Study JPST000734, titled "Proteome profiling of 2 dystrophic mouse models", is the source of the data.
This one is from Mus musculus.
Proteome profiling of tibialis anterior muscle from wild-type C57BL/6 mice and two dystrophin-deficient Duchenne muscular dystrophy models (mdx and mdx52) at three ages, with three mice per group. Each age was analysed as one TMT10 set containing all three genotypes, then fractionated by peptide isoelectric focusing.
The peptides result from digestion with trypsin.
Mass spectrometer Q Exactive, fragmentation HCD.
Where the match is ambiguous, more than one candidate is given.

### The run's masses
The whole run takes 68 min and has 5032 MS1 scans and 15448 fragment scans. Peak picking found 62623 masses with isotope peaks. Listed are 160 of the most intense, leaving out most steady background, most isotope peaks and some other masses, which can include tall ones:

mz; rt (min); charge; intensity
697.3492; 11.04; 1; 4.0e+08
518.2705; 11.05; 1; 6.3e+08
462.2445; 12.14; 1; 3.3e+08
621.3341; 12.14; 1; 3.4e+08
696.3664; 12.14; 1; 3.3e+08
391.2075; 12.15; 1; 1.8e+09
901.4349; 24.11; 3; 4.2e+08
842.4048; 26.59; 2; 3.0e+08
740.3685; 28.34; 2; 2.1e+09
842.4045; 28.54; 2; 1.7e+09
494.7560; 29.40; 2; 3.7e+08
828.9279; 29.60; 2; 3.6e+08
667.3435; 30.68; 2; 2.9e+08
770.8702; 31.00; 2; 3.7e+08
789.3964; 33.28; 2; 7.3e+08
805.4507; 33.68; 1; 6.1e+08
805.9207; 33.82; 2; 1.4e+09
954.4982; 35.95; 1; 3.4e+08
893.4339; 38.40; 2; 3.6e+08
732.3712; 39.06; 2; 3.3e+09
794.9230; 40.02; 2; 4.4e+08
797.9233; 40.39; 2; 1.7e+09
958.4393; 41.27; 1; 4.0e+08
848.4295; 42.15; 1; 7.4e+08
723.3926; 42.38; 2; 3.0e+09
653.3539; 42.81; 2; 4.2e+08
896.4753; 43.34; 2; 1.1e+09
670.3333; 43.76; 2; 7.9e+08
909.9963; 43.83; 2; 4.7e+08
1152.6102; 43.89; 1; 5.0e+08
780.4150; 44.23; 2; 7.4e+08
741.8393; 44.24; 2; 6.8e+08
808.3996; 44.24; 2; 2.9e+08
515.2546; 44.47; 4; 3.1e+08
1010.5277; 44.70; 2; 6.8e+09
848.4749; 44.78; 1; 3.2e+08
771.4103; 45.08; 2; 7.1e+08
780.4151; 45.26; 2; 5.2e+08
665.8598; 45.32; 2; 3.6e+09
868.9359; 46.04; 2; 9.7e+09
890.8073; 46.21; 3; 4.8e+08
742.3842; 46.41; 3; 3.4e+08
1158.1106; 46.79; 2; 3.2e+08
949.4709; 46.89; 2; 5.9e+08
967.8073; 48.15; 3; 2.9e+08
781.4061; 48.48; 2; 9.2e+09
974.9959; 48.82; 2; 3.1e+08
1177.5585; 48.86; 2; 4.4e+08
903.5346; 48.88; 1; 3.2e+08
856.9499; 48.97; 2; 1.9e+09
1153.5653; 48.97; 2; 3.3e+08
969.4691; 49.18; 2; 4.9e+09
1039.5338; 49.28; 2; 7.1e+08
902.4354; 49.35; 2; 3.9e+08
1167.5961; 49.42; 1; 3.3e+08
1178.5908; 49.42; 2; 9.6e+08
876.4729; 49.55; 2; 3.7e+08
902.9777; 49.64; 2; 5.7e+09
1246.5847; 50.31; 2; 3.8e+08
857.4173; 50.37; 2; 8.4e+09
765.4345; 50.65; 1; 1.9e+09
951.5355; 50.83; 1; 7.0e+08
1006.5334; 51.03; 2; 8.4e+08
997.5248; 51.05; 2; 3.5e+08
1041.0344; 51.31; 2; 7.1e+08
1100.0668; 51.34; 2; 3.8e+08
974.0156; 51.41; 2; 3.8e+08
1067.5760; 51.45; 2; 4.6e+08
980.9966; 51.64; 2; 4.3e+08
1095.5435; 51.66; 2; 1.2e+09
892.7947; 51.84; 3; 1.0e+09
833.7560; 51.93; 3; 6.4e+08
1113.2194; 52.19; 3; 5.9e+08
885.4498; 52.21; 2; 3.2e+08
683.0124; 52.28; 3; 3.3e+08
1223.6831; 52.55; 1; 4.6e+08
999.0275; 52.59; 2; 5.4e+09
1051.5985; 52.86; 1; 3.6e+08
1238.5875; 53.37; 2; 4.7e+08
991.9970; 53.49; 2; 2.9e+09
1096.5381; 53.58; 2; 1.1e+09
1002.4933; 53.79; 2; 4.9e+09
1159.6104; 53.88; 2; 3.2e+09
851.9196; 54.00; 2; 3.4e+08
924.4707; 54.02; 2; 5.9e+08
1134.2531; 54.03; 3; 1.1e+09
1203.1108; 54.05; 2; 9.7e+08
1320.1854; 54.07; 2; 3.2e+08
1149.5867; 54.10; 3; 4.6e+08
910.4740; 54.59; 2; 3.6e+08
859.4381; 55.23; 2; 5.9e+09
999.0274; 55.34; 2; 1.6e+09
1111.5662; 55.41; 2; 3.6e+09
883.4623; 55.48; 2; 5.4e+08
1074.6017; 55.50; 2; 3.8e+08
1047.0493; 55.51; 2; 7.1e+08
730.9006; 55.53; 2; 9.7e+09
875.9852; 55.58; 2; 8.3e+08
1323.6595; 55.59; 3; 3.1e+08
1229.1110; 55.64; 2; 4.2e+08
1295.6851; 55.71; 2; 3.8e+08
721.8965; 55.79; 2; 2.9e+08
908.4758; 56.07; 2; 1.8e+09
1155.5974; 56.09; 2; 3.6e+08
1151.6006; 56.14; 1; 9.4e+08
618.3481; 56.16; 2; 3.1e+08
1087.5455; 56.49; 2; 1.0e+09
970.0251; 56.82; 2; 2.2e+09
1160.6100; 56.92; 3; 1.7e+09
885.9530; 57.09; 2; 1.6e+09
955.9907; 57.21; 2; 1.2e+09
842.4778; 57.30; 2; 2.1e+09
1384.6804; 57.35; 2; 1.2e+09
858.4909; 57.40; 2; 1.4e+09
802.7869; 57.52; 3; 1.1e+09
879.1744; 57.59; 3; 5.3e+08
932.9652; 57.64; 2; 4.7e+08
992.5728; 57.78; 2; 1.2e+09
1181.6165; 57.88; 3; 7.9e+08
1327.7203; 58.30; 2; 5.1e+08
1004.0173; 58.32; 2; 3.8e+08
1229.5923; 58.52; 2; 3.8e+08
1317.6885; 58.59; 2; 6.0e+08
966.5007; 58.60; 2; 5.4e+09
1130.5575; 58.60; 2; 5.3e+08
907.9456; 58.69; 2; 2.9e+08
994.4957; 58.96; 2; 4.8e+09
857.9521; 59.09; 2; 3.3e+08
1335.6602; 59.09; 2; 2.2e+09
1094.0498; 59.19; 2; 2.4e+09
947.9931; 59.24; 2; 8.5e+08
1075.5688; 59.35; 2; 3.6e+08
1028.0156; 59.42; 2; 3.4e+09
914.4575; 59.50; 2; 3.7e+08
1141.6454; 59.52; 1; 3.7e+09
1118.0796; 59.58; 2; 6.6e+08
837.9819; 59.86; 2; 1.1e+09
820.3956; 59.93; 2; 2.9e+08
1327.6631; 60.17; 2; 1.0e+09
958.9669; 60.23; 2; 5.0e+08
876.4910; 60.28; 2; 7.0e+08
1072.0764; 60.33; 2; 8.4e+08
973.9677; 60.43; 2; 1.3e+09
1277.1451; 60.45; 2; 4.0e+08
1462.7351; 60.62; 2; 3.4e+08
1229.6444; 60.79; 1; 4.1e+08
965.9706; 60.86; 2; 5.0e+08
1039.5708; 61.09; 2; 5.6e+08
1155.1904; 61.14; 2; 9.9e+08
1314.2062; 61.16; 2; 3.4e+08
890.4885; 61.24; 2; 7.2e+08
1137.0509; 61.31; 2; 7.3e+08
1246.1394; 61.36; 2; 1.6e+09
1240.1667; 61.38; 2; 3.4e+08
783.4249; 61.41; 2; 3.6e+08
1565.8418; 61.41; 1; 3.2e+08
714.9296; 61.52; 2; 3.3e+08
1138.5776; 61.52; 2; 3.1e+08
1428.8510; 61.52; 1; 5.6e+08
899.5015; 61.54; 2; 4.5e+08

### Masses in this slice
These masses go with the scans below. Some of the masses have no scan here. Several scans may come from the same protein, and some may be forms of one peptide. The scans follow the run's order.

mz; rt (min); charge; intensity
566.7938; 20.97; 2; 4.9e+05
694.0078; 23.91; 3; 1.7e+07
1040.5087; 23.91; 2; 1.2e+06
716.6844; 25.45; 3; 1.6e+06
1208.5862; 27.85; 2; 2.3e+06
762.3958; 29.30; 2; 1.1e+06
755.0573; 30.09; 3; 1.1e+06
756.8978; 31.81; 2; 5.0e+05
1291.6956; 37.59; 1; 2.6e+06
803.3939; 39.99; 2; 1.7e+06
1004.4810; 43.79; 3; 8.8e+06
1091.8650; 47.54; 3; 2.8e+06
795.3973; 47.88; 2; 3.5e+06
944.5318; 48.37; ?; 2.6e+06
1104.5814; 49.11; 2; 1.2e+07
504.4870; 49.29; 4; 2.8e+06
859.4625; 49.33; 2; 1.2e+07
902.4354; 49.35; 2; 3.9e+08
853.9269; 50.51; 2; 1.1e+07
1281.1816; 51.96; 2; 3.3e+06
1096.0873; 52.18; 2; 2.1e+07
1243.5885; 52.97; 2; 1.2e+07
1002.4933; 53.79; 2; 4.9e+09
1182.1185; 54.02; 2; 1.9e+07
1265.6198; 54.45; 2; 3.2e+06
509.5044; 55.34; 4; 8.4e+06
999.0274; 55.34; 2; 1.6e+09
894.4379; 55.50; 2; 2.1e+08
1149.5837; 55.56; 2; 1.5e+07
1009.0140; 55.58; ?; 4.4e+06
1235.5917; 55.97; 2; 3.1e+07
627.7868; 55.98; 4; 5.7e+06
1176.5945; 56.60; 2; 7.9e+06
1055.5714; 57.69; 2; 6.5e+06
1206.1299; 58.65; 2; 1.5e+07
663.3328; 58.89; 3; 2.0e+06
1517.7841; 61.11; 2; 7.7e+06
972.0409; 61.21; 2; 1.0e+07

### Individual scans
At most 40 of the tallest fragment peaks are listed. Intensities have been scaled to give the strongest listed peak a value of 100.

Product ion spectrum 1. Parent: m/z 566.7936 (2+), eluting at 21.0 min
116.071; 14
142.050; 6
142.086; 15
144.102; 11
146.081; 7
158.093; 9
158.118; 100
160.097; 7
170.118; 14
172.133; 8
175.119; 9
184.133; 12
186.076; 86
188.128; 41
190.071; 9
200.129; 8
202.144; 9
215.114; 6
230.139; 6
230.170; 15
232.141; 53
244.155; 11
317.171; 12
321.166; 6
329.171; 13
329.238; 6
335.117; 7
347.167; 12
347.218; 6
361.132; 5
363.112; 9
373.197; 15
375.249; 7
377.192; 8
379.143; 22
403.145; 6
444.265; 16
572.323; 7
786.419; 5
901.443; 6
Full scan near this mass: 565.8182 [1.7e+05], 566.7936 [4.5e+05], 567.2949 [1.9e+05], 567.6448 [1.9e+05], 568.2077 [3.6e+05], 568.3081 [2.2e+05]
What each peak is: y1-NH3+ (158.093), y1+ (175.119), y2-NH3+ (215.114), cleaved tag (230.170), y2+ (232.141), b1+ (329.238), y3+ (347.167), b2+ (444.265), b3+ (572.323), b5+ (786.419), b6+ (901.443)
Shortlist:
1) (tmt)-VDQVDDGR, confident
Protein: SUN domain-containing protein 1 (Sun1, Q9D666)

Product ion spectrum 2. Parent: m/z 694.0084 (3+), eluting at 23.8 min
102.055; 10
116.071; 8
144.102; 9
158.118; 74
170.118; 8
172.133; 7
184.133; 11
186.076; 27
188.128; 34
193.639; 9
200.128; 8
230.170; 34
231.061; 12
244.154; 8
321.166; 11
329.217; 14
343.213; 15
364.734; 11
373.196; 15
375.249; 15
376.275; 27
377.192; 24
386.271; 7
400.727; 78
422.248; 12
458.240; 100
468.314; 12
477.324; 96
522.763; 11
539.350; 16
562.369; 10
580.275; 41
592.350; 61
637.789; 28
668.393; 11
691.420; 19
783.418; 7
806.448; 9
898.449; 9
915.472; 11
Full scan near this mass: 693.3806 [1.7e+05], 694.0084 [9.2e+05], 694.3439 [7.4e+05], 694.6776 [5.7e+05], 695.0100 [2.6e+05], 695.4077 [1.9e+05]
What each peak is: E immonium (102.055), b1++ (193.639), cleaved tag (230.170), int(DD) (231.061), b4++ (343.213), y1+ (376.275), b1+ (386.271), b5++ (400.727), b6++ (458.240), b2-NH3+ (468.314), y2+ (477.324), b7++ (522.763), b3-NH3+ (539.350), b8++ (580.275), y3+ (592.350), b9++ (637.789), b4-NH3+ (668.393), y4+ (691.420), b5-NH3+ (783.418), y5+ (806.448), b6-NH3+ (898.449), b6+ (915.472)
Shortlist:
1) (tmt)-RVAEDDEDDDVDTK(tmt), confident
Protein: Prothymosin alpha (Ptma, P26350)

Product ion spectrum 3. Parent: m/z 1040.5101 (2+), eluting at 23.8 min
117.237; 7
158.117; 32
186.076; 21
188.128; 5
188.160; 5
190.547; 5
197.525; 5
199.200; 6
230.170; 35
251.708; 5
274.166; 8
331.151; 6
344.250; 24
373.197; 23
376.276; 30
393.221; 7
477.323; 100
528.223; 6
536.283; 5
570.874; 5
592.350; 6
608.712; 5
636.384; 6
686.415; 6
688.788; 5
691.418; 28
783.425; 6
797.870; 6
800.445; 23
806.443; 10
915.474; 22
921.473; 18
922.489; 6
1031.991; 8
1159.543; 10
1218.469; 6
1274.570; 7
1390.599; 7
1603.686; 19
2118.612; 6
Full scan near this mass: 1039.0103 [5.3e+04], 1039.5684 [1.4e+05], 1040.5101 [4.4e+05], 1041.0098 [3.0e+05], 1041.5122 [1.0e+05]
The same neutral mass as scan 2, in a different charge state and at about the same time. Shared peaks include that scan's b6+, y1+, y2+, y3+, y4+ and y5+.
What each peak is: cleaved tag (230.170), y1+ (376.276), y2+ (477.323), y3+ (592.350), y4+ (691.418), b5-NH3+ (783.425), b5+ (800.445), y5+ (806.443), b6+ (915.474), y6+ (921.473), precursor-NH3++ (1031.991), b8+ (1159.543), b9+ (1274.570), b12+ (1603.686)
Shortlist:
1) (tmt)-RVAEDDEDDDVDTK(tmt), confident
Protein: Prothymosin alpha (Ptma, P26350)

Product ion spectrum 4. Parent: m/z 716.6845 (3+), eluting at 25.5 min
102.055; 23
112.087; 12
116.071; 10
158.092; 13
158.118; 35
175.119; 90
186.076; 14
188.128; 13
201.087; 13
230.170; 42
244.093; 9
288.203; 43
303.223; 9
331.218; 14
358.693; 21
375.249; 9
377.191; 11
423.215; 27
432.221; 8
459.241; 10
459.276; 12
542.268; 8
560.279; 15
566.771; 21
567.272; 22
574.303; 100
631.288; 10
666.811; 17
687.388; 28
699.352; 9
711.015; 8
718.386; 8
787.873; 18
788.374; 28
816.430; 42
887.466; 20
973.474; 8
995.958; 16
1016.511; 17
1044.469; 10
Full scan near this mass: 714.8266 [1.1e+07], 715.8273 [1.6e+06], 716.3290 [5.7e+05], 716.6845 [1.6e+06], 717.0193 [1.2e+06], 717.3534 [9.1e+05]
What each peak is: E immonium (102.055), R-NH3 immonium (112.087), y1-NH3+ (158.092), y1+ (175.119), int(EA) (201.087), cleaved tag (230.170), int(QD) (244.093), a1+ (303.223), b1+ (331.218), y5++ (358.693), y6++ (423.215), y3+ (432.221), b2+ (459.276), y4-H2O+ (542.268), y4+ (560.279), y9++ (566.771), y9++ iso1 (567.272), b3+ (574.303), y10++ (631.288), y11++ (666.811), b4+ (687.388), y5-NH3+ (699.352), precursor-NH3+++ (711.015), y13++ (787.873), y13++ iso1 (788.374), b5+ (816.430), b6+ (887.466), b7+ (1016.511), y8-NH3+ (1044.469)
Shortlist:
1) (tmt)-TQDIEAEASEERQQER, confident
Protein: Isoform 2 of Sarcalumenin (Srl, Q7TQ48-1)

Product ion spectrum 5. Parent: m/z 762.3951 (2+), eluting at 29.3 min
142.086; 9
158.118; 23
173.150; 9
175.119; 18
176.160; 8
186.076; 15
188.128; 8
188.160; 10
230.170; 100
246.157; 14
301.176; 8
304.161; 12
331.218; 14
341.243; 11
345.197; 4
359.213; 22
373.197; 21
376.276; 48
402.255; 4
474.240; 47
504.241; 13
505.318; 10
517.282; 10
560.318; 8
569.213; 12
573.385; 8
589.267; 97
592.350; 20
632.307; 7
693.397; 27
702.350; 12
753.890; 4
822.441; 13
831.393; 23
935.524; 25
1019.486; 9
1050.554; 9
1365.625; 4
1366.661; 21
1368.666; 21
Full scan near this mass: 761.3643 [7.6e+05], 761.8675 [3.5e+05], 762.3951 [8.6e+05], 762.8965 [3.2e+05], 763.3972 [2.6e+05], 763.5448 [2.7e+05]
What each peak is: cleaved tag (230.170), a1+ (331.218), b1+ (359.213), y1+ (376.276), b2+ (474.240), y2+ (505.318), b3+ (589.267), y3+ (592.350), y4+ (693.397), b4+ (702.350), precursor-NH3++ (753.890), y5+ (822.441), b5+ (831.393), y6+ (935.524), y7+ (1050.554)
Shortlist:
1) (tmt)-EDDLETSEK(tmt), confident
Protein: A-kinase anchor protein 12 (Akap12, Q9WTQ5)

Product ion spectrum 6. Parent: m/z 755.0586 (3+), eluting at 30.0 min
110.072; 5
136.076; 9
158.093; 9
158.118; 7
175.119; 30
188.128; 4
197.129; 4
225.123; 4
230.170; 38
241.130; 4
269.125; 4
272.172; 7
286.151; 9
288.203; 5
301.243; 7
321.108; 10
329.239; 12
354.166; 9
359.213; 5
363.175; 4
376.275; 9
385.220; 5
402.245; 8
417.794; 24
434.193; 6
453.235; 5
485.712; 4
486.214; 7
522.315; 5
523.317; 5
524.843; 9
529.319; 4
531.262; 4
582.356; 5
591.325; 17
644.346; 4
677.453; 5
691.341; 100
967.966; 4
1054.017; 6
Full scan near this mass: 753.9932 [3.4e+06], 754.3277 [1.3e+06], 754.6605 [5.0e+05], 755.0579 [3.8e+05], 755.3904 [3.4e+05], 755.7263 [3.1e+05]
What each peak is: cleaved tag (230.170), a1+ (301.243), b1+ (329.239), y1+ (376.275), y3++ (417.794), y5++ (524.843), b3+ (529.319), y6++ (582.356), b4+ (644.346), y13++ (967.966)
Shortlist:
1) (tmt)-VAEDDED(-h2o)DDVDTK(tmt)K(tmt), unlikely
2) (tmt)-VAEDDEDD(-h2o)DVDTK(tmt)K(tmt), unlikely
3) (tmt)-VAEDD(-h2o)EDDDVDTK(tmt)K(tmt), unlikely
4) (tmt)-VAED(-h2o)DEDDDVDTK(tmt)K(tmt), unlikely
Protein: Prothymosin alpha (Ptma, P26350), if the peptide is right

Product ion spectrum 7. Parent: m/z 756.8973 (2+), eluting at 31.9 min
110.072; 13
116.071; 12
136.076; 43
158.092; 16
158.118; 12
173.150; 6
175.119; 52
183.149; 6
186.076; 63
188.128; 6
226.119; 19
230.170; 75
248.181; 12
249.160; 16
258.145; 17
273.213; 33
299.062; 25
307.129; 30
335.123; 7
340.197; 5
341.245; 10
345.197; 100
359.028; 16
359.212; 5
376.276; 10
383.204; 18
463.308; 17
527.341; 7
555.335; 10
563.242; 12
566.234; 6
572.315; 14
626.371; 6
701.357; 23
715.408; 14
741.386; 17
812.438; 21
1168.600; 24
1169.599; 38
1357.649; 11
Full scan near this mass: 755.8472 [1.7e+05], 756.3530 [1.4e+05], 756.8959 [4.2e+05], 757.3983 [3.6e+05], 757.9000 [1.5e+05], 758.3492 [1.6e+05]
What each peak is: y1-NH3+ (158.092), y1+ (175.119), cleaved tag (230.170), b1+ (345.197), y3-NH3+ (383.204), a3+ (527.341), b3+ (555.335), y5+ (572.315), b4+ (626.371), y6+ (701.357), b6+ (812.438), y11+ (1168.600)
Shortlist:
1) (tmt)-DPLAADETAPQR, confident
Protein: Protein LTV1 homolog (Ltv1, Q6NSQ7)

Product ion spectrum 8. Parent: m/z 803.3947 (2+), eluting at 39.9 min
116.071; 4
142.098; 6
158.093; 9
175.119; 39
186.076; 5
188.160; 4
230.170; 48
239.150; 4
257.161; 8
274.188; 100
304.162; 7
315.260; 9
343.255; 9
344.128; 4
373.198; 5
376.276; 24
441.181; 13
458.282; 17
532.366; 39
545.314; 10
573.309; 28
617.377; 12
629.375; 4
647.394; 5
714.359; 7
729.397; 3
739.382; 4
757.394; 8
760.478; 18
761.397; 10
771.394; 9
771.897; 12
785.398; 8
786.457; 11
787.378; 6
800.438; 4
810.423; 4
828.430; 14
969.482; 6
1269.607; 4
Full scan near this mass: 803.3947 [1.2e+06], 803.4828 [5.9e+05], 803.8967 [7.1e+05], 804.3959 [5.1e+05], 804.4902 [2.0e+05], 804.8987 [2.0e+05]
What each peak is: y1-NH3+ (158.093), y1+ (175.119), cleaved tag (230.170), y2-NH3+ (257.161), y2+ (274.188), a1+ (315.260), b1+ (343.255), int(PMD) (344.128), int(PPMD) (441.181), b2+ (458.282), a3+ (545.314), b3+ (573.309), y6+ (714.359), b5-CH4SO+ (757.394), precursor-CH4SO++ (771.394), precursor-CH4SO++ iso1 (771.897), y7+ (785.398), b6-CH4SO+ (828.430), y9-CH4SO+ (969.482)
Shortlist:
1) (tmt)-IDDM(ox)TAPPMDVR, confident
Protein: Replication protein A 32 kDa subunit (Rpa2, Q62193)

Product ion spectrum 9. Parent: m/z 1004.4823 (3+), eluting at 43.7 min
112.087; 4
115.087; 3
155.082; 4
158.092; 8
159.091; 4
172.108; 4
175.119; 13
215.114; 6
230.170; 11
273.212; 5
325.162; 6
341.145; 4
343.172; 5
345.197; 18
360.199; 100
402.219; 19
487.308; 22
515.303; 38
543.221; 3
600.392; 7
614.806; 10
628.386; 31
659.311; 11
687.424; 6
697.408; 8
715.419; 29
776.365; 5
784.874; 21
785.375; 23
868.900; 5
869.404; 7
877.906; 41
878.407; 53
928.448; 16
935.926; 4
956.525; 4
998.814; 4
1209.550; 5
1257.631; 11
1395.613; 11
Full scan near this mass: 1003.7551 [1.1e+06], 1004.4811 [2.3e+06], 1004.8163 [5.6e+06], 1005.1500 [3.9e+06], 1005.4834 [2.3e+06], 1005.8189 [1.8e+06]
What each peak is: R-NH3 immonium (112.087), int(PG) (155.082), y1-NH3+ (158.092), W immonium (159.091), y1+ (175.119), y2-NH3+ (215.114), cleaved tag (230.170), int(GEPG) (341.145), y4-NH3+ (343.172), b1+ (345.197), y4+ (360.199), b2+ (402.219), a3+ (487.308), b3+ (515.303), int(PGSWN(deam)) (543.221), a4+ (600.392), y13++ (614.806), b4+ (628.386), y7+ (659.311), a5+ (687.424), b5-H2O+ (697.408), b5+ (715.419), y17-NH3++ (776.365), y17++ (784.874), y17++ iso1 (785.375), y19-H2O++ (868.900), y19-H2O++ iso1 (869.404), y19++ (877.906), y19++ iso1 (878.407), y10+ (928.448), b8+ (956.525), precursor-NH3+++ (998.814), b10+ (1257.631)
Shortlist:
1) (tmt)-DGLLSPGSWN(deam)GEPGGEGSRPATPSDGAGR, probable
Protein: Junctophilin-2 (Jph2, Q9ET78)

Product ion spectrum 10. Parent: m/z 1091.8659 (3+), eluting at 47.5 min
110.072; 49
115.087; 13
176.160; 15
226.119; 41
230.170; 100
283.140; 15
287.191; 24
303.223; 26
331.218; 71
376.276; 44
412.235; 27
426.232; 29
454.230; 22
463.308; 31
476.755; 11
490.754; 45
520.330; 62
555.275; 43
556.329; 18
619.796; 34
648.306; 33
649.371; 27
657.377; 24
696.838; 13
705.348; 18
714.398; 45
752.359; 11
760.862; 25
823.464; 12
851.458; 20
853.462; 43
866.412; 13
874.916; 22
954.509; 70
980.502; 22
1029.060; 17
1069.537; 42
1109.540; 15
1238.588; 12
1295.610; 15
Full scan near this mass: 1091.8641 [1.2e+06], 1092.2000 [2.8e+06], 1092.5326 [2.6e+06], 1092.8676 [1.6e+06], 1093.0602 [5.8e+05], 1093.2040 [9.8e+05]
What each peak is: H immonium (110.072), int(PQ) (226.119), cleaved tag (230.170), int(GPQ) (283.140), a1+ (303.223), b1+ (331.218), y1+ (376.276), b7++ (426.232), int(PQLD) (454.230), y2+ (463.308), b8++ (490.754), y3+ (520.330), b9++ (555.275), b4+ (556.329), b10++ (619.796), b11++ (648.306), y4+ (649.371), b5+ (657.377), b12++ (696.838), b6+ (714.398), b13++ (760.862), a7+ (823.464), b7+ (851.458), y6+ (853.462), b15-NH3++ (866.412), b15++ (874.916), y7+ (954.509), b8+ (980.502), y8+ (1069.537), b9+ (1109.540), b10+ (1238.588), b11+ (1295.610)
Shortlist:
1) (tmt)-TPGATGHEEEGPQLDVEDLN(deam)TGFEGSK(tmt), confident
Protein: Isoform 2 of Sarcalumenin (Srl, Q7TQ48-1)

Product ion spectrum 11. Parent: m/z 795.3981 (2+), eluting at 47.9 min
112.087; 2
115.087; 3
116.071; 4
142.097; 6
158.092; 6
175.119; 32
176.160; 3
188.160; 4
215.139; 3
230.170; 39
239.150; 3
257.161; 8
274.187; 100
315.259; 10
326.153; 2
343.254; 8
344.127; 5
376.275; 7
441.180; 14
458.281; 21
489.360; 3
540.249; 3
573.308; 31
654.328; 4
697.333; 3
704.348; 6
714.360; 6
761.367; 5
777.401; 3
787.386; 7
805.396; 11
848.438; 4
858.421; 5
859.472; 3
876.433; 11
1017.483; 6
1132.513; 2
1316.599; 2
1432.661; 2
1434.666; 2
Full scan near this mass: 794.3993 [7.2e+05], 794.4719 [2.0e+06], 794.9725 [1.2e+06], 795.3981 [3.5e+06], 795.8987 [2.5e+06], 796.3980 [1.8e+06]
Against scan 8, the neutral mass is about 15.99 Da lighter. Recurring here: that scan's b1+, b2+, b3+, y1+, y2+ and y6+.
What each peak is: R-NH3 immonium (112.087), y1-NH3+ (158.092), y1+ (175.119), cleaved tag (230.170), y2-NH3+ (257.161), y2+ (274.187), a1+ (315.259), int(PPM) (326.153), b1+ (343.254), int(PMD) (344.127), int(PPMD) (441.180), b2+ (458.281), int(PPMDV) (540.249), b3+ (573.308), y6-NH3+ (697.333), b4+ (704.348), y6+ (714.360), a5+ (777.401), b5-H2O+ (787.386), b5+ (805.396), a6+ (848.438), b6-H2O+ (858.421), b6+ (876.433), y9+ (1017.483), y10+ (1132.513), b10+ (1316.599)
Shortlist:
1) (tmt)-IDDMTAPPMDVR, confident
Protein: Replication protein A 32 kDa subunit (Rpa2, Q62193)

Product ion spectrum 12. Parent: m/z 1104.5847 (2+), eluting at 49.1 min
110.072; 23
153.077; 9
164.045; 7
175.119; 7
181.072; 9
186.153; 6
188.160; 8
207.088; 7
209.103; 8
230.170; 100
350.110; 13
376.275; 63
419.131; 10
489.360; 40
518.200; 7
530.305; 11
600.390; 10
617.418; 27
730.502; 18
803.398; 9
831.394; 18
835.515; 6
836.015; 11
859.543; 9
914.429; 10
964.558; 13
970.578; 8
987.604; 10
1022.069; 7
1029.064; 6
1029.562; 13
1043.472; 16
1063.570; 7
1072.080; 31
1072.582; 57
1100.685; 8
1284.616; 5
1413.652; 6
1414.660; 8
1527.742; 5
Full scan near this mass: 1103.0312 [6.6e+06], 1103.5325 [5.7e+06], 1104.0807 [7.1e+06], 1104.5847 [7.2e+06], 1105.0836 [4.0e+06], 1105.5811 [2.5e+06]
What each peak is: cleaved tag (230.170), y1+ (376.275), y2+ (489.360), y3-NH3+ (600.390), y3+ (617.418), y4+ (730.502), a4+ (803.398), b4+ (831.394), y5+ (859.543), b5-CH4SO+ (914.429), y6-NH3+ (970.578), y6+ (987.604), b6-CH4SO+ (1043.472), precursor-CH4SO++ (1072.080), precursor-CH4SO++ iso1 (1072.582), y7+ (1100.685), b8-CH4SO+ (1284.616), b9-CH4SO+ (1413.652), b9-CH4SO+ iso1 (1414.660)
Shortlist:
1) (tmt)-DEEK(succ)M(ox)ELQEIQLK(tmt) selected as M+1, possible
2) (tmt)-DEEK(succ)M(ox)EIQEIQLK(tmt) selected as M+1, possible
Protein: Tropomyosin alpha-1 chain (Tpm1, P58771) (or a close relative)

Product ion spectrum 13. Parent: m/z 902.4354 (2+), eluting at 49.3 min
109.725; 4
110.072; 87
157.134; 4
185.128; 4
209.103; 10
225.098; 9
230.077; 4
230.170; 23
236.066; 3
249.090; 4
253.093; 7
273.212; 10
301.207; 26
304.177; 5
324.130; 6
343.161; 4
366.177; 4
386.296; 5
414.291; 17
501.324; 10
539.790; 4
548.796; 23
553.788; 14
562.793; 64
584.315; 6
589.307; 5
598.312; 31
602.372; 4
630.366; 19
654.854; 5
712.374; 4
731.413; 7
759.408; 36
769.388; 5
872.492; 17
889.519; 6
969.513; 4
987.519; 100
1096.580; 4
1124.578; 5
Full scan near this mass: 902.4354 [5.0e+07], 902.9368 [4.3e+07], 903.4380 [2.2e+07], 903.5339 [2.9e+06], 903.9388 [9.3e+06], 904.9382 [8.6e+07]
What each peak is: H immonium (110.072), int(AL-CO) (157.134), int(AL) (185.128), int(HA) (209.103), int(DH-CO) (225.098), int(ND) (230.077), cleaved tag (230.170), y2-H2O+ (249.090), int(DH) (253.093), a1+ (273.212), b1+ (301.207), int(DHA) (324.130), int(LND) (343.161), int(LDH) (366.177), a2+ (386.296), b2+ (414.291), b3+ (501.324), b8-H2O++ (553.788), b8++ (562.793), b9-H2O++ (589.307), b9++ (598.312), a4+ (602.372), b4+ (630.366), b10++ (654.854), a5+ (731.413), b5+ (759.408), b12++ (769.388), b6+ (872.492), b7-H2O+ (969.513), b7+ (987.519), a8+ (1096.580), b8+ (1124.578)
Shortlist:
1) (tmt)-AISEELDHALNDM(ox)T, confident
Protein: Tropomyosin alpha-1 chain (Tpm1, P58771)

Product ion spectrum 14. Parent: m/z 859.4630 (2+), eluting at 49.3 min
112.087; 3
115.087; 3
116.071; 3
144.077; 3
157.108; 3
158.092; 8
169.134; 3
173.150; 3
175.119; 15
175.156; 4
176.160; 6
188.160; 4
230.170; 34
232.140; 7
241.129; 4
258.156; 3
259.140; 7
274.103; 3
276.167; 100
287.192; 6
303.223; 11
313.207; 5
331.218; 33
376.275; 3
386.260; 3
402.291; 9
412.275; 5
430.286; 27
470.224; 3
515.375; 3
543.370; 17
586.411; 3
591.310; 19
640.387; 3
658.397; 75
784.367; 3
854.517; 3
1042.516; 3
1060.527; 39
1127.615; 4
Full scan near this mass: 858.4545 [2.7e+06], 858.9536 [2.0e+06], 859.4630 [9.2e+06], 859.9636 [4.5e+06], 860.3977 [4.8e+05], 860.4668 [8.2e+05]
What each peak is: R-NH3 immonium (112.087), y1-H2O+ (157.108), y1-NH3+ (158.092), y1+ (175.119), cleaved tag (230.170), y2-H2O+ (258.156), y2-NH3+ (259.140), int(TGD) (274.103), y2+ (276.167), a1+ (303.223), b1+ (331.218), a2+ (402.291), b2-H2O+ (412.275), b2+ (430.286), int(PVTGD) (470.224), a3+ (515.375), b3+ (543.370), y5+ (591.310), b4-H2O+ (640.387), b4+ (658.397), b6+ (854.517), y10-H2O+ (1042.516), y10+ (1060.527), b9+ (1127.615)
Shortlist:
1) (tmt)-TVLDPVTGDLSDTR, confident
Protein: Splicing factor 3B subunit 3 (Sf3b3, Q921M3)

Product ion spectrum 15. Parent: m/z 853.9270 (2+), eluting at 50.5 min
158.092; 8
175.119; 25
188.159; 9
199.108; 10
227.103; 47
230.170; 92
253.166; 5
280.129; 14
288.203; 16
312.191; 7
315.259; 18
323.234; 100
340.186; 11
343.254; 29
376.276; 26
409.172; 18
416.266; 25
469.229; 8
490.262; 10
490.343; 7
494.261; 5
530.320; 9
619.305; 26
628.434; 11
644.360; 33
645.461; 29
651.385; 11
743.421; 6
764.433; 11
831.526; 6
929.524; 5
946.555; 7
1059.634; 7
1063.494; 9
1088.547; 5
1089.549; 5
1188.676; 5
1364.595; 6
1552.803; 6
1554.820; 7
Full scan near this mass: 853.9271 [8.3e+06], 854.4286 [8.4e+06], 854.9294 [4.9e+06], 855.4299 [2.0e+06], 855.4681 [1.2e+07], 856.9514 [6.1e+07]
What each peak is: y1-NH3+ (158.092), y1+ (175.119), cleaved tag (230.170), a1+ (315.259), b1+ (343.254), y4+ (490.262), y5+ (619.305), b3+ (644.360), y9+ (1063.494), b7+ (1088.547), b7+ iso1 (1089.549), y11+ (1364.595)
Shortlist:
1) (tmt)-LWDVTEDEVSER, confident
Protein: Protein odr-4 homolog (Odr4, Q4PJX1)

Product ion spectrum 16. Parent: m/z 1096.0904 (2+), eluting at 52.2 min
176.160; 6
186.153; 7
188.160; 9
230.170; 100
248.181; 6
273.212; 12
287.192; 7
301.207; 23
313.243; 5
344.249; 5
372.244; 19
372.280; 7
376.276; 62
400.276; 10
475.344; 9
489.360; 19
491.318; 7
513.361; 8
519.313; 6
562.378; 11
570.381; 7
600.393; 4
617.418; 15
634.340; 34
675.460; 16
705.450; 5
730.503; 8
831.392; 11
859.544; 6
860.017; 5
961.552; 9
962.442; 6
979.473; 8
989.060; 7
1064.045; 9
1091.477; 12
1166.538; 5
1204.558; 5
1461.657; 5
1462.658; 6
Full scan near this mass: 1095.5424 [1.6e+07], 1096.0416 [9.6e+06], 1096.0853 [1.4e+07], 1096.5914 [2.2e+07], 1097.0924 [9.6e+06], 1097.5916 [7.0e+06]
What each peak is: cleaved tag (230.170), y1+ (376.276), y2+ (489.360), y3-NH3+ (600.393), y3+ (617.418), y4+ (730.503), b4+ (831.392), y5+ (859.544), b5+ (962.442), b6+ (1091.477), b7+ (1204.558), b9+ (1461.657), b9+ iso1 (1462.658)
Shortlist:
1) (tmt)-DEEK(succ)MELQEIQLK(tmt), possible
2) (tmt)-DEEK(succ)MEIQEIQLK(tmt), possible
Protein: Tropomyosin alpha-1 chain (Tpm1, P58771) (or a close relative)

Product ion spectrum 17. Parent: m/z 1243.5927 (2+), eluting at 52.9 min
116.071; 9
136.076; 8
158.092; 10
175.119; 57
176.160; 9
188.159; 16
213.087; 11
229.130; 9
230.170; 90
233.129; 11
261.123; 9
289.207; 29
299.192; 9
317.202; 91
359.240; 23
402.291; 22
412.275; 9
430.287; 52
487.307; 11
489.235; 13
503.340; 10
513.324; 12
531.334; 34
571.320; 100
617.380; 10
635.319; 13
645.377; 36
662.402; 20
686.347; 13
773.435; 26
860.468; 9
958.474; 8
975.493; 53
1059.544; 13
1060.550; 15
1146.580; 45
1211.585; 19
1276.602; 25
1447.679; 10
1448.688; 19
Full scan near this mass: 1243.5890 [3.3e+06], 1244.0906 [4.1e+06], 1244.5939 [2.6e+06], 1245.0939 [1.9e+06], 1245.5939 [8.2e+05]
What each peak is: Y immonium (136.076), y1-NH3+ (158.092), y1+ (175.119), y2-NH3+ (229.130), cleaved tag (230.170), int(PY-CO) (233.129), int(PY) (261.123), a1+ (289.207), b1+ (317.202), y3+ (359.240), a2+ (402.291), b2-H2O+ (412.275), b2+ (430.287), int(PYLD) (489.235), a3+ (503.340), b3-H2O+ (513.324), b3+ (531.334), y5-CH4SO+ (571.320), a4+ (617.380), y5+ (635.319), b4+ (645.377), y6-CH4SO+ (686.347), b5+ (773.435), b6+ (860.468), b7-NH3+ (958.474), b7+ (975.493), y9-CH4SO+ (1059.544), y9-CH4SO+ iso1 (1060.550), y10-CH4SO+ (1146.580), precursor-CH4SO++ (1211.585), b9+ (1276.602), y12-CH4SO+ (1447.679)
Shortlist:
1) (tmt)-SLTNQSDWDSPYLDM(ox)ELAR, confident
Protein: Synaptopodin 2-like protein (Synpo2l, Q8BWB1)

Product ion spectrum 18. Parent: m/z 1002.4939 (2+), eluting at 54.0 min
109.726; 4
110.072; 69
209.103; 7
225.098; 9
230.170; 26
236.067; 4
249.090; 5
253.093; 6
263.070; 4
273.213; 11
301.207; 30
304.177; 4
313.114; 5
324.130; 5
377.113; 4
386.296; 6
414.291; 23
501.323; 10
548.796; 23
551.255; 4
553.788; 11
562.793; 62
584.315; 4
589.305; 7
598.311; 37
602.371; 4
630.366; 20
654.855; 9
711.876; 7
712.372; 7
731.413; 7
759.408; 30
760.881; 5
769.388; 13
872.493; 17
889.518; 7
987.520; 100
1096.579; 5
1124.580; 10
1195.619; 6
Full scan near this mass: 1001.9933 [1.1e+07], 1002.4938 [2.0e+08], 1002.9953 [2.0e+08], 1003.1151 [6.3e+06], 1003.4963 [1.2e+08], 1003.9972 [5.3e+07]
Against scan 13, the neutral mass is about 200.12 Da heavier. Recurring here: that scan's b5+, b6+, b7+, b8+, b8++, b9++, b10++ and b12++.
What each peak is: H immonium (110.072), int(HA) (209.103), int(DH-CO) (225.098), cleaved tag (230.170), int(M(ox)T) (249.090), int(DH) (253.093), int(DM(ox)) (263.070), a1+ (273.213), b1+ (301.207), int(DHA) (324.130), int(NDM(ox)) (377.113), a2+ (386.296), b2+ (414.291), b3+ (501.323), b8-H2O++ (553.788), b8++ (562.793), b9-H2O++ (589.305), b9++ (598.311), a4+ (602.371), b4+ (630.366), b10++ (654.855), b11++ (711.876), b11++ iso1 (712.372), a5+ (731.413), b5+ (759.408), b12-NH3++ (760.881), b12++ (769.388), b6+ (872.493), b7+ (987.520), a8+ (1096.579), b8+ (1124.580), b9+ (1195.619)
Shortlist:
1) (tmt)-AISEELDHALNDM(ox)TSI, confident
Protein: Tropomyosin alpha-1 chain (Tpm1, P58771)

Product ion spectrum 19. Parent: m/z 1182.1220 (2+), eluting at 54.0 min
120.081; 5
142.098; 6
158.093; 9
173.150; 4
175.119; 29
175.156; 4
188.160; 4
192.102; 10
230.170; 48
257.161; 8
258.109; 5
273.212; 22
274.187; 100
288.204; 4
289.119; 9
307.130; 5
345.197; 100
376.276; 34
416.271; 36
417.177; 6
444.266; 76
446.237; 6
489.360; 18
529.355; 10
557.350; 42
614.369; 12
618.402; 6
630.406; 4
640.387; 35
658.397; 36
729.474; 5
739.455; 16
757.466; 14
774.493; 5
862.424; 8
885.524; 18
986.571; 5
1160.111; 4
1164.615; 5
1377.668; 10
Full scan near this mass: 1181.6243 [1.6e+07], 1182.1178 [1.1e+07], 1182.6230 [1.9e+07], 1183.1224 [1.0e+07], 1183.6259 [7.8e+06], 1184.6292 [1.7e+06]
What each peak is: F immonium (120.081), y1-NH3+ (158.093), y1+ (175.119), cleaved tag (230.170), y2-NH3+ (257.161), y2+ (274.187), b1+ (345.197), a2+ (416.271), b2+ (444.266), y4+ (446.237), a3+ (529.355), b3+ (557.350), a4+ (630.406), b4-H2O+ (640.387), b4+ (658.397), a5+ (729.474), b5-H2O+ (739.455), b5+ (757.466), y8+ (862.424), b6+ (885.524), b7+ (986.571), y13+ (1377.668)
Shortlist:
1) (tmt)-DVITVQTPAFAESVTEGDVR, confident
Protein: Dihydrolipoyllysine-residue succinyltransferase component of 2-oxoglutarate dehydrogenase complex, mitochondrial (Dlst, Q9D2G2)

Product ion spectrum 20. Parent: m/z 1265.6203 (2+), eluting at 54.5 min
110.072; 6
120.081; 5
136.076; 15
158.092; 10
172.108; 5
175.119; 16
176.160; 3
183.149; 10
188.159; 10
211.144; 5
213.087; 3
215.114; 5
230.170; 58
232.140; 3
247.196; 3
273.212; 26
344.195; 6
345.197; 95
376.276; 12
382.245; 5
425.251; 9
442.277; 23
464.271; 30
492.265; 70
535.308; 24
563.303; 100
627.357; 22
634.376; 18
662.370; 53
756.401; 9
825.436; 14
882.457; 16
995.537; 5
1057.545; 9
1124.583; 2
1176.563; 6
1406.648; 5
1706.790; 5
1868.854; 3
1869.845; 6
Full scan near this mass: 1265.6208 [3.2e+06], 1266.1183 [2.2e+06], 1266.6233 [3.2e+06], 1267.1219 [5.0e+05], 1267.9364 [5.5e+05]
What each peak is: F immonium (120.081), Y immonium (136.076), y1-NH3+ (158.092), y1+ (175.119), int(PL-CO) (183.149), int(PL) (211.144), y2-NH3+ (215.114), cleaved tag (230.170), y2+ (232.140), b1+ (345.197), y4-NH3+ (425.251), y4+ (442.277), a2+ (464.271), b2+ (492.265), a3+ (535.308), b3+ (563.303), y6+ (627.357), a4+ (634.376), b4+ (662.370), y7+ (756.401), b5+ (825.436), b6+ (882.457), b7+ (995.537), b8+ (1124.583), y10+ (1176.563), y12+ (1406.648), y16+ (1868.854), y16+ iso1 (1869.845)
Shortlist:
1) (tmt)-DFAVYGLETEYQEEGQPLGR, confident
Protein: SUN domain-containing protein 1 (Sun1, Q9D666)

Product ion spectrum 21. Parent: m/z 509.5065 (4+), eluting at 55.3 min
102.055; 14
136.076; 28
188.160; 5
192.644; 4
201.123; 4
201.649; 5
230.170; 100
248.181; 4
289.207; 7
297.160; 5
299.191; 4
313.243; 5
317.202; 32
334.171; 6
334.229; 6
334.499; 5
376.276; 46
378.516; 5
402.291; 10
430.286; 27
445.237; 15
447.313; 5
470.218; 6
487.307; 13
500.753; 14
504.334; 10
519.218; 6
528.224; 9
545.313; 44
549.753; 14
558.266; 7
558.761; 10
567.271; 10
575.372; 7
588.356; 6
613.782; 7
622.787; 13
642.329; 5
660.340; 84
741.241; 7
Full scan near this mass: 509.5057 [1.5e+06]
What each peak is: E immonium (102.055), Y immonium (136.076), cleaved tag (230.170), a1+ (289.207), b1+ (317.202), y1+ (376.276), a2+ (402.291), b2+ (430.286), y2-NH3+ (487.307), y2+ (504.334), b3+ (545.313), y7-H2O++ (558.266), y7-NH3++ (558.761), y7++ (567.271), y3+ (575.372), y8-H2O++ (622.787), b4-H2O+ (642.329), b4+ (660.340)
Shortlist:
1) (tmt)-SIDDLEDELYAQK(tmt) and a potassium ion in place of a proton (+37.956 Da), position not fixed by the fragments, probable
Protein: Tropomyosin alpha-1 chain (Tpm1, P58771)

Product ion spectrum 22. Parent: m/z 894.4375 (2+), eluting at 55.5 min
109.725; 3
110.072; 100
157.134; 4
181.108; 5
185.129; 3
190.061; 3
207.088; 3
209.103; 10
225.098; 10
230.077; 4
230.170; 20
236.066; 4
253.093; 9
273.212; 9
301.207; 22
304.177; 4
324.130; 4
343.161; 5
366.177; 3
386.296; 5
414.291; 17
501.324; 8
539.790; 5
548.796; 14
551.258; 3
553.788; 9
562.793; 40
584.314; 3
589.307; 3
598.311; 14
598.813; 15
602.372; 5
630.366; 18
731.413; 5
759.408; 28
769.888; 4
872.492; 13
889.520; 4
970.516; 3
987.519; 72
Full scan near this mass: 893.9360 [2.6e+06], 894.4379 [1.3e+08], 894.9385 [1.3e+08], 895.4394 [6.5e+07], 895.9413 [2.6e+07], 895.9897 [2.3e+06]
Relative to scan 13, the neutral mass is about 16.00 Da lighter. Shared peaks include that scan's b2+, b3+, b4+, b5+, b6+, b7+, b8++ and b9++.
What each peak is: H immonium (110.072), int(AL-CO) (157.134), int(HA-CO) (181.108), int(AL) (185.129), int(HA) (209.103), int(DH-CO) (225.098), int(ND) (230.077), cleaved tag (230.170), int(DH) (253.093), a1+ (273.212), b1+ (301.207), int(DHA) (324.130), int(LND) (343.161), int(LDH) (366.177), a2+ (386.296), b2+ (414.291), b3+ (501.324), b8-H2O++ (553.788), b8++ (562.793), b9-H2O++ (589.307), b9++ (598.311), b9++ iso1 (598.813), a4+ (602.372), b4+ (630.366), a5+ (731.413), b5+ (759.408), b6+ (872.492), b7+ (987.519)
Shortlist:
1) (tmt)-AISEELDHALNDMT, confident
Protein: Tropomyosin alpha-1 chain (Tpm1, P58771)

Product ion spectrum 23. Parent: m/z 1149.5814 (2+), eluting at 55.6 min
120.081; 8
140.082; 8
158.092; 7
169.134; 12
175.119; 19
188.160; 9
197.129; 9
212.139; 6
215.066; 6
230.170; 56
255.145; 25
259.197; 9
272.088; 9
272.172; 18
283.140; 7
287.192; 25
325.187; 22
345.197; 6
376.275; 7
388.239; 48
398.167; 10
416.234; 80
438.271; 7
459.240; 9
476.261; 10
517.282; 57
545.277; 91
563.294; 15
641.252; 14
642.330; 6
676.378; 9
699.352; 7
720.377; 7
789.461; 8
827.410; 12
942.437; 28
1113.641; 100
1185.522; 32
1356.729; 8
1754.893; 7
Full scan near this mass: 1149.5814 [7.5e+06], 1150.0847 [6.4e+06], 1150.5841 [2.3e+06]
What each peak is: F immonium (120.081), y1-NH3+ (158.092), int(PV-CO) (169.134), y1+ (175.119), int(PV) (197.129), cleaved tag (230.170), y2-NH3+ (255.145), a1+ (259.197), y2+ (272.172), int(PGQ) (283.140), b1+ (287.192), int(PVQ) (325.187), a2+ (388.239), int(PGQD) (398.167), b2+ (416.234), int(PVQL) (438.271), y4-NH3+ (459.240), y4+ (476.261), a3+ (517.282), b3+ (545.277), y5+ (563.294), int(PGQDQD) (641.252), b4+ (642.330), y6+ (676.378), b5+ (699.352), y7+ (789.461), b6+ (827.410), b7+ (942.437), y10+ (1113.641), b9+ (1185.522), y12+ (1356.729)
Shortlist:
1) (tmt)-GEEPGQDQDPVQLLSGFPR, confident
Protein: UBX domain-containing protein 1 (Ubxn1, Q922Y1)

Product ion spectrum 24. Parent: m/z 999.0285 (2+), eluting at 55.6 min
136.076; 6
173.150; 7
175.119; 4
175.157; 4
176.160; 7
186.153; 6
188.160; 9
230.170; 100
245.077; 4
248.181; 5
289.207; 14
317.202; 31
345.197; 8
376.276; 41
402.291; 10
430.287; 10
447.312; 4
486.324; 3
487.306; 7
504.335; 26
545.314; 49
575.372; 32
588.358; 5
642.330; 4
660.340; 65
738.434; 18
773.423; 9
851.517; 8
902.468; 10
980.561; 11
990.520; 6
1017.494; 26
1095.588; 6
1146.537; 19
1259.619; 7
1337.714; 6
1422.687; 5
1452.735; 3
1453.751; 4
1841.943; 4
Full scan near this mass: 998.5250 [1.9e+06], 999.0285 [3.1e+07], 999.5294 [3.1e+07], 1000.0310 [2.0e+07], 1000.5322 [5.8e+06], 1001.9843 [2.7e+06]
Relative to scan 21, this peptide measures about 37.95 Da lighter. Recurring here: scan 21's b1+, b2+, b3+, b4+, y1+, y2+ and y3+.
What each peak is: Y immonium (136.076), cleaved tag (230.170), int(ED) (245.077), a1+ (289.207), b1+ (317.202), y1+ (376.276), a2+ (402.291), b2+ (430.287), y2-H2O+ (486.324), y2-NH3+ (487.306), y2+ (504.335), b3+ (545.314), y3+ (575.372), b4-H2O+ (642.330), b4+ (660.340), y4+ (738.434), b5+ (773.423), y5+ (851.517), b6+ (902.468), y6+ (980.561), precursor-NH3++ (990.520), b7+ (1017.494), y7+ (1095.588), b8+ (1146.537), b9+ (1259.619), y9+ (1337.714), b10+ (1422.687), y10+ (1452.735), y10+ iso1 (1453.751)
Shortlist:
1) (tmt)-SIDDLEDELYAQK(tmt), confident
Protein: Tropomyosin alpha-1 chain (Tpm1, P58771)

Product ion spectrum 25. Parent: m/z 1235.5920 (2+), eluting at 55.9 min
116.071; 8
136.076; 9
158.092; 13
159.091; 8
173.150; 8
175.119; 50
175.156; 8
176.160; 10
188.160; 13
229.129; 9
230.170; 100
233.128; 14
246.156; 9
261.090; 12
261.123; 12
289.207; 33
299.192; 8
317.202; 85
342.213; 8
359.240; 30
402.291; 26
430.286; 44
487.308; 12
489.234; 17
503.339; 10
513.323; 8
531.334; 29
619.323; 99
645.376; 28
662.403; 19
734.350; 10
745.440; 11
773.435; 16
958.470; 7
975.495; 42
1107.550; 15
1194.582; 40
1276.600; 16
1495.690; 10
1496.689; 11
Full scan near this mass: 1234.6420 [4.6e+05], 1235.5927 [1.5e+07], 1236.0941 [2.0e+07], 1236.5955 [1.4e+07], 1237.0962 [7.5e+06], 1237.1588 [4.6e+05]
Against scan 17, this peptide measures about 16.00 Da lighter. Shared peaks include that scan's b2+, b3+, b4+, b5+, b7+, b9+, y1+ and y3+. Shifted by that mass: that scan's y5+ to 619.323.
What each peak is: Y immonium (136.076), y1-NH3+ (158.092), W immonium (159.091), y1+ (175.119), y2-NH3+ (229.129), cleaved tag (230.170), int(PY-CO) (233.128), y2+ (246.156), int(ME) (261.090), int(PY) (261.123), a1+ (289.207), b1+ (317.202), y3-NH3+ (342.213), y3+ (359.240), a2+ (402.291), b2+ (430.286), int(PYLD) (489.234), a3+ (503.339), b3-H2O+ (513.323), b3+ (531.334), y5+ (619.323), b4+ (645.376), y6+ (734.350), a5+ (745.440), b5+ (773.435), b7-NH3+ (958.470), b7+ (975.495), y9+ (1107.550), y10+ (1194.582), b9+ (1276.600), y12+ (1495.690), y12+ iso1 (1496.689)
Shortlist:
1) (tmt)-SLTNQSDWDSPYLDMELAR, confident
Protein: Synaptopodin 2-like protein (Synpo2l, Q8BWB1)

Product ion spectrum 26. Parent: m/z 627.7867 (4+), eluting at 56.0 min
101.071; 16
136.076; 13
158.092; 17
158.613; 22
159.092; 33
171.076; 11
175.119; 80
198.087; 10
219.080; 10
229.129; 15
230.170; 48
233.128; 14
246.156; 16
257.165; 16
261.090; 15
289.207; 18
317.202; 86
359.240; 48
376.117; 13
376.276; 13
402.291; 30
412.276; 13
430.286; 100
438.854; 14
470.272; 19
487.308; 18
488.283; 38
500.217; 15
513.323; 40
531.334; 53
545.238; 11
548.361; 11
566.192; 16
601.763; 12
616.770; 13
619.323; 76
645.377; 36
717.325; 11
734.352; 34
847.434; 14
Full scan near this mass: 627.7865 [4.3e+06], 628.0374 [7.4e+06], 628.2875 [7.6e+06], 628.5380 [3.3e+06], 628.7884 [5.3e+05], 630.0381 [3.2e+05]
What each peak is: no assignments
Shortlist: unidentified

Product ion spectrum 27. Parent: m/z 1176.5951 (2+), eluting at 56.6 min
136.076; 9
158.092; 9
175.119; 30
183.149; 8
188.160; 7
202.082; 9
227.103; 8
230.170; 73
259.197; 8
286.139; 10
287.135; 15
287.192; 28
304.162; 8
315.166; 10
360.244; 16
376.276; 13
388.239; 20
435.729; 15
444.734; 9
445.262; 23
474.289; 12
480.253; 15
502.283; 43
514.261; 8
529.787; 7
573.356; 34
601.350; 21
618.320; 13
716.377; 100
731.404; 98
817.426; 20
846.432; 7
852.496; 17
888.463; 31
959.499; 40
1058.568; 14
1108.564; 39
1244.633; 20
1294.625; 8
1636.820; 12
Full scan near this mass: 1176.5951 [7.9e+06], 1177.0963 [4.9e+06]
What each peak is: no assignments
Shortlist: unassigned

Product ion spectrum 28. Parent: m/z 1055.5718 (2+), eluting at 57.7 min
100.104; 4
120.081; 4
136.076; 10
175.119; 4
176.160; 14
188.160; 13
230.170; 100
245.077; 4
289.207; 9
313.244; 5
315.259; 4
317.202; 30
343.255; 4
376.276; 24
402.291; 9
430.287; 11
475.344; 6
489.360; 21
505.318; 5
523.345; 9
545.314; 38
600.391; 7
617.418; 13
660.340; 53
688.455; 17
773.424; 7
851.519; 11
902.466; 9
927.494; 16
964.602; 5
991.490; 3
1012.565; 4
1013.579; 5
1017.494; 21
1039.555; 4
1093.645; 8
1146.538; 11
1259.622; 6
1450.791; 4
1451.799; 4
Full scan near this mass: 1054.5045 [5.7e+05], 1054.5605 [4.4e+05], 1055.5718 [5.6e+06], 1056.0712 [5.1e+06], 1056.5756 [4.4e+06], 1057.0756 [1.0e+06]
Relative to scan 24, the neutral mass is about 113.09 Da heavier. The peaks in common include that scan's b2+, b3+, b4+, b5+, b6+, b7+, b8+ and b9+. Shifted by that mass: scan 24's y1+ to 489.360 (y2+ here), y2+ to 617.418 (y3+ here), y3+ to 688.455 (y4+ here), y4+ to 851.519 (y5+ here), y5+ to 964.602 (y6+ here).
What each peak is: Y immonium (136.076), cleaved tag (230.170), int(ED) (245.077), a1+ (289.207), b1+ (317.202), a2+ (402.291), b2+ (430.287), y2+ (489.360), b3+ (545.314), y3-NH3+ (600.391), y3+ (617.418), b4+ (660.340), y4+ (688.455), b5+ (773.424), y5+ (851.519), b6+ (902.466), y6+ (964.602), b7+ (1017.494), y7+ (1093.645), b8+ (1146.538), b9+ (1259.622), y10+ (1450.791), y10+ iso1 (1451.799)
Shortlist:
1) (tmt)-SIDDLEDELYAQK(tmt)L, confident
Protein: Tropomyosin alpha-1 chain (Tpm1, P58771)

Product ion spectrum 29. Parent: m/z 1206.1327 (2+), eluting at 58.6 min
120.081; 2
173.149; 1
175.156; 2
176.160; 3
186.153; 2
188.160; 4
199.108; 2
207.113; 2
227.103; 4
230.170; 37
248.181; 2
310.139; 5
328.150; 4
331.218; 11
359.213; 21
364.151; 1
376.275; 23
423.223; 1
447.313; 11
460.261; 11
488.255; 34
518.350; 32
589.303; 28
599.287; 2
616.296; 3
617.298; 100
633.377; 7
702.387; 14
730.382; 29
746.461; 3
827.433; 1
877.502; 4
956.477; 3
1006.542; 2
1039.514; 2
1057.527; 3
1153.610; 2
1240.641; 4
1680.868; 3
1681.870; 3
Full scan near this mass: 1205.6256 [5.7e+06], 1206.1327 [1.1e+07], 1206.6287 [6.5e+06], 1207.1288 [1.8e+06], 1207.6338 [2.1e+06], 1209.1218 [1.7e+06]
What each peak is: no assignments
Shortlist: unidentified

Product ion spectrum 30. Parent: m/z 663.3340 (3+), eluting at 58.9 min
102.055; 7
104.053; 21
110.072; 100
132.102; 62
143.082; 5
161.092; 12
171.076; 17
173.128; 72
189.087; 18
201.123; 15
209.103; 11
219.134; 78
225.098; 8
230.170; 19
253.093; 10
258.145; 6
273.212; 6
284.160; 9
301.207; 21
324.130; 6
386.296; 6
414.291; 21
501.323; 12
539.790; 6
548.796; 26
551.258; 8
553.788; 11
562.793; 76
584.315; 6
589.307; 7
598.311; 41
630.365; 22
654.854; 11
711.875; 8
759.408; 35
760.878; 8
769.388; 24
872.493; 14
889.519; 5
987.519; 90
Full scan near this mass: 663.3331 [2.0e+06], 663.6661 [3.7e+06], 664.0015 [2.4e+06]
Relative to scan 18, this peptide measures about 15.99 Da lighter. Recurring here: that scan's b5+, b6+, b7+, b8++, b9++, b10++, b11++ and b12++.
What each peak is: E immonium (102.055), M immonium (104.053), H immonium (110.072), y1+ (132.102), int(TS-CO) (161.092), int(TS-H2O) (171.076), int(TS) (189.087), y2-H2O+ (201.123), int(HA) (209.103), y2+ (219.134), int(DH-CO) (225.098), cleaved tag (230.170), int(DH) (253.093), a1+ (273.212), b1+ (301.207), int(DHA) (324.130), a2+ (386.296), b2+ (414.291), b3+ (501.323), b8-H2O++ (553.788), b8++ (562.793), b9-H2O++ (589.307), b9++ (598.311), b4+ (630.365), b10++ (654.854), b11++ (711.875), b5+ (759.408), b12-NH3++ (760.878), b12++ (769.388), b6+ (872.493), b7+ (987.519)
Shortlist:
1) (tmt)-AISEELDHALNDMTSI, confident
Protein: Tropomyosin alpha-1 chain (Tpm1, P58771)

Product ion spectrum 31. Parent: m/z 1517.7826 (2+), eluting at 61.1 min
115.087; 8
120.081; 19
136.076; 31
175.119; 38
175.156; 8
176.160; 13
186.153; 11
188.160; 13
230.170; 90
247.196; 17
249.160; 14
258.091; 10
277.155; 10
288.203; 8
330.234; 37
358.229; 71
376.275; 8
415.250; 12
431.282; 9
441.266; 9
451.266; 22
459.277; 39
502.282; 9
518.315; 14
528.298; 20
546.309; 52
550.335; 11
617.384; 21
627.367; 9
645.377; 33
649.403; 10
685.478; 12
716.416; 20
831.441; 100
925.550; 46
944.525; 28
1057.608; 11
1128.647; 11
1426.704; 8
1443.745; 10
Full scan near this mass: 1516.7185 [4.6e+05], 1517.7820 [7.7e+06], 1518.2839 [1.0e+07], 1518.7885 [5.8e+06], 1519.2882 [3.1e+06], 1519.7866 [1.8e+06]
What each peak is: F immonium (120.081), Y immonium (136.076), y1+ (175.119), cleaved tag (230.170), int(YL-CO) (249.160), int(YL) (277.155), y2+ (288.203), a1+ (330.234), b1+ (358.229), a2+ (431.282), b2-H2O+ (441.266), y3+ (451.266), b2+ (459.277), a3+ (518.315), b3-H2O+ (528.298), b3+ (546.309), y4+ (550.335), a4+ (617.384), b4-H2O+ (627.367), b4+ (645.377), y5+ (649.403), b5+ (716.416), b6+ (831.441), y7+ (925.550), b7+ (944.525), b8+ (1057.608), b9+ (1128.647), y12+ (1443.745)
Shortlist:
1) (tmt)-QTSVADLLASFNDQSTSDYLVVYLR, confident
Protein: Ubiquitin thioesterase OTUB1 (Otub1, Q7TQI3)

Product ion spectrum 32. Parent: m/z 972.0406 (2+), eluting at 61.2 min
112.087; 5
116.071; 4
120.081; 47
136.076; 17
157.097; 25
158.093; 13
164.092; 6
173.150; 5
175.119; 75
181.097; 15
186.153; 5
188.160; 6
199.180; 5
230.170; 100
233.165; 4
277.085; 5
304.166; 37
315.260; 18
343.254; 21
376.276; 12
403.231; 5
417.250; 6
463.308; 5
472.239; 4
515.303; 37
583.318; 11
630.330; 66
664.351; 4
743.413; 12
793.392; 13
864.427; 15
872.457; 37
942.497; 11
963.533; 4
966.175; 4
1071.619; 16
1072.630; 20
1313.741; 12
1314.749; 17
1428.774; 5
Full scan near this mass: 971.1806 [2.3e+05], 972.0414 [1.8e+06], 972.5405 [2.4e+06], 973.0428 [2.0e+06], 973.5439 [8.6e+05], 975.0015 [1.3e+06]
What each peak is: R-NH3 immonium (112.087), y1-NH3+ (158.093), y1+ (175.119), cleaved tag (230.170), a1+ (315.260), b1+ (343.254), y3+ (403.231), b3+ (515.303), b4+ (630.330), b5+ (743.413), b6+ (872.457), precursor-NH3++ (963.533), y9+ (1071.619), y9+ iso1 (1072.630), y11+ (1313.741), y11+ iso1 (1314.749), y12+ (1428.774)
Shortlist:
1) (tmt)-LGDDLEPTLMLLLDR, confident
Protein: Cullin-associated NEDD8-dissociated protein 2 (Cand2, Q6ZQ73)

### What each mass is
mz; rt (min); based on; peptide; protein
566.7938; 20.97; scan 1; (tmt)-VDQVDDGR; Sun1
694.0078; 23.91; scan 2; (tmt)-RVAEDDEDDDVDTK(tmt); Ptma
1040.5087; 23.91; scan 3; (tmt)-RVAEDDEDDDVDTK(tmt); Ptma
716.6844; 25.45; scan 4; (tmt)-TQDIEAEASEERQQER; Srl
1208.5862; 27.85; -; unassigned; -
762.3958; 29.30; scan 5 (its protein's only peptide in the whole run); (tmt)-EDDLETSEK(tmt); Akap12 (rests on one peptide)
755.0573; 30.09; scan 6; (tmt)-VAEDDED(-h2o)DDVDTK(tmt)K(tmt) (only a guess); Ptma, if the peptide is right
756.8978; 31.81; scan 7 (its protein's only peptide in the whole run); (tmt)-DPLAADETAPQR; Ltv1 (rests on one peptide)
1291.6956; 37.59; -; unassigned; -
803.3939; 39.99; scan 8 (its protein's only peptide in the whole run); (tmt)-IDDM(ox)TAPPMDVR; Rpa2 (rests on one peptide)
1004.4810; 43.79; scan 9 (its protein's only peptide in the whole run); (tmt)-DGLLSPGSWN(deam)GEPGGEGSRPATPSDGAGR; Jph2 (rests on one peptide)
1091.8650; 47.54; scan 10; (tmt)-TPGATGHEEEGPQLDVEDLN(deam)TGFEGSK(tmt); Srl
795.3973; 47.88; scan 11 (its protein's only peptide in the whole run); (tmt)-IDDMTAPPMDVR; Rpa2 (rests on one peptide)
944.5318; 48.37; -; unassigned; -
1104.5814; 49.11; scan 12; (tmt)-DEEK(succ)M(ox)ELQEIQLK(tmt) selected as M+1 (I or L uncertain); Tpm1 (or a close relative)
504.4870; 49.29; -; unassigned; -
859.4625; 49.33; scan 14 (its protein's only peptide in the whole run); (tmt)-TVLDPVTGDLSDTR; Sf3b3 (rests on one peptide)
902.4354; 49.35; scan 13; (tmt)-AISEELDHALNDM(ox)T; Tpm1
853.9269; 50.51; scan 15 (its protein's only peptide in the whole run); (tmt)-LWDVTEDEVSER; Odr4 (rests on one peptide)
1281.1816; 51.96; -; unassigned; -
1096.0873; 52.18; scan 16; (tmt)-DEEK(succ)MELQEIQLK(tmt) (I or L uncertain); Tpm1 (or a close relative)
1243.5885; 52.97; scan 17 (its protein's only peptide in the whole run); (tmt)-SLTNQSDWDSPYLDM(ox)ELAR; Synpo2l (rests on one peptide)
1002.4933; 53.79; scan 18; (tmt)-AISEELDHALNDM(ox)TSI; Tpm1
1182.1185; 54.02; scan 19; (tmt)-DVITVQTPAFAESVTEGDVR; Dlst
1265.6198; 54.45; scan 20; (tmt)-DFAVYGLETEYQEEGQPLGR; Sun1
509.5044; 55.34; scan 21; (tmt)-SIDDLEDELYAQK(tmt) plus a potassium ion in place of a proton (+37.956 Da), site not determined; Tpm1
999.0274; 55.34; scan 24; (tmt)-SIDDLEDELYAQK(tmt); Tpm1
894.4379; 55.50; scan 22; (tmt)-AISEELDHALNDMT; Tpm1
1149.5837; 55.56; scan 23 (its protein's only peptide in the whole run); (tmt)-GEEPGQDQDPVQLLSGFPR; Ubxn1 (rests on one peptide)
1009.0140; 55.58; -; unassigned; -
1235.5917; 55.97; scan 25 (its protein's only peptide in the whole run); (tmt)-SLTNQSDWDSPYLDMELAR; Synpo2l (rests on one peptide)
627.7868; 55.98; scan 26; unassigned; -
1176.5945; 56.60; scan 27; unassigned; -
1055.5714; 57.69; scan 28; (tmt)-SIDDLEDELYAQK(tmt)L; Tpm1
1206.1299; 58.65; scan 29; unassigned; -
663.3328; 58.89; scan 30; (tmt)-AISEELDHALNDMTSI; Tpm1
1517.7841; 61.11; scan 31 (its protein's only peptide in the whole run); (tmt)-QTSVADLLASFNDQSTSDYLVVYLR; Otub1 (rests on one peptide)
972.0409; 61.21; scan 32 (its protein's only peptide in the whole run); (tmt)-LGDDLEPTLMLLLDR; Cand2 (rests on one peptide)

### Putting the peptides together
- Scans 1 and 20: 2 peptides of SUN domain-containing protein 1 (Sun1, Q9D666). These scans cover residues 522-529 and 841-860 of its 913 residues.
- Scans 4 and 10: 2 peptides of Isoform 2 of Sarcalumenin (Srl, Q7TQ48-1). These scans cover residues 407-449 of its 910 residues.
- Scans 12, 13, 16, 18, 21, 22, 24, 28 and 30: 5 peptides of Tropomyosin alpha-1 chain (Tpm1, P58771). These scans cover residues 137-149, 252-265 and 269-284 of its 284 residues. 1 of the peptides could also come from a close relative.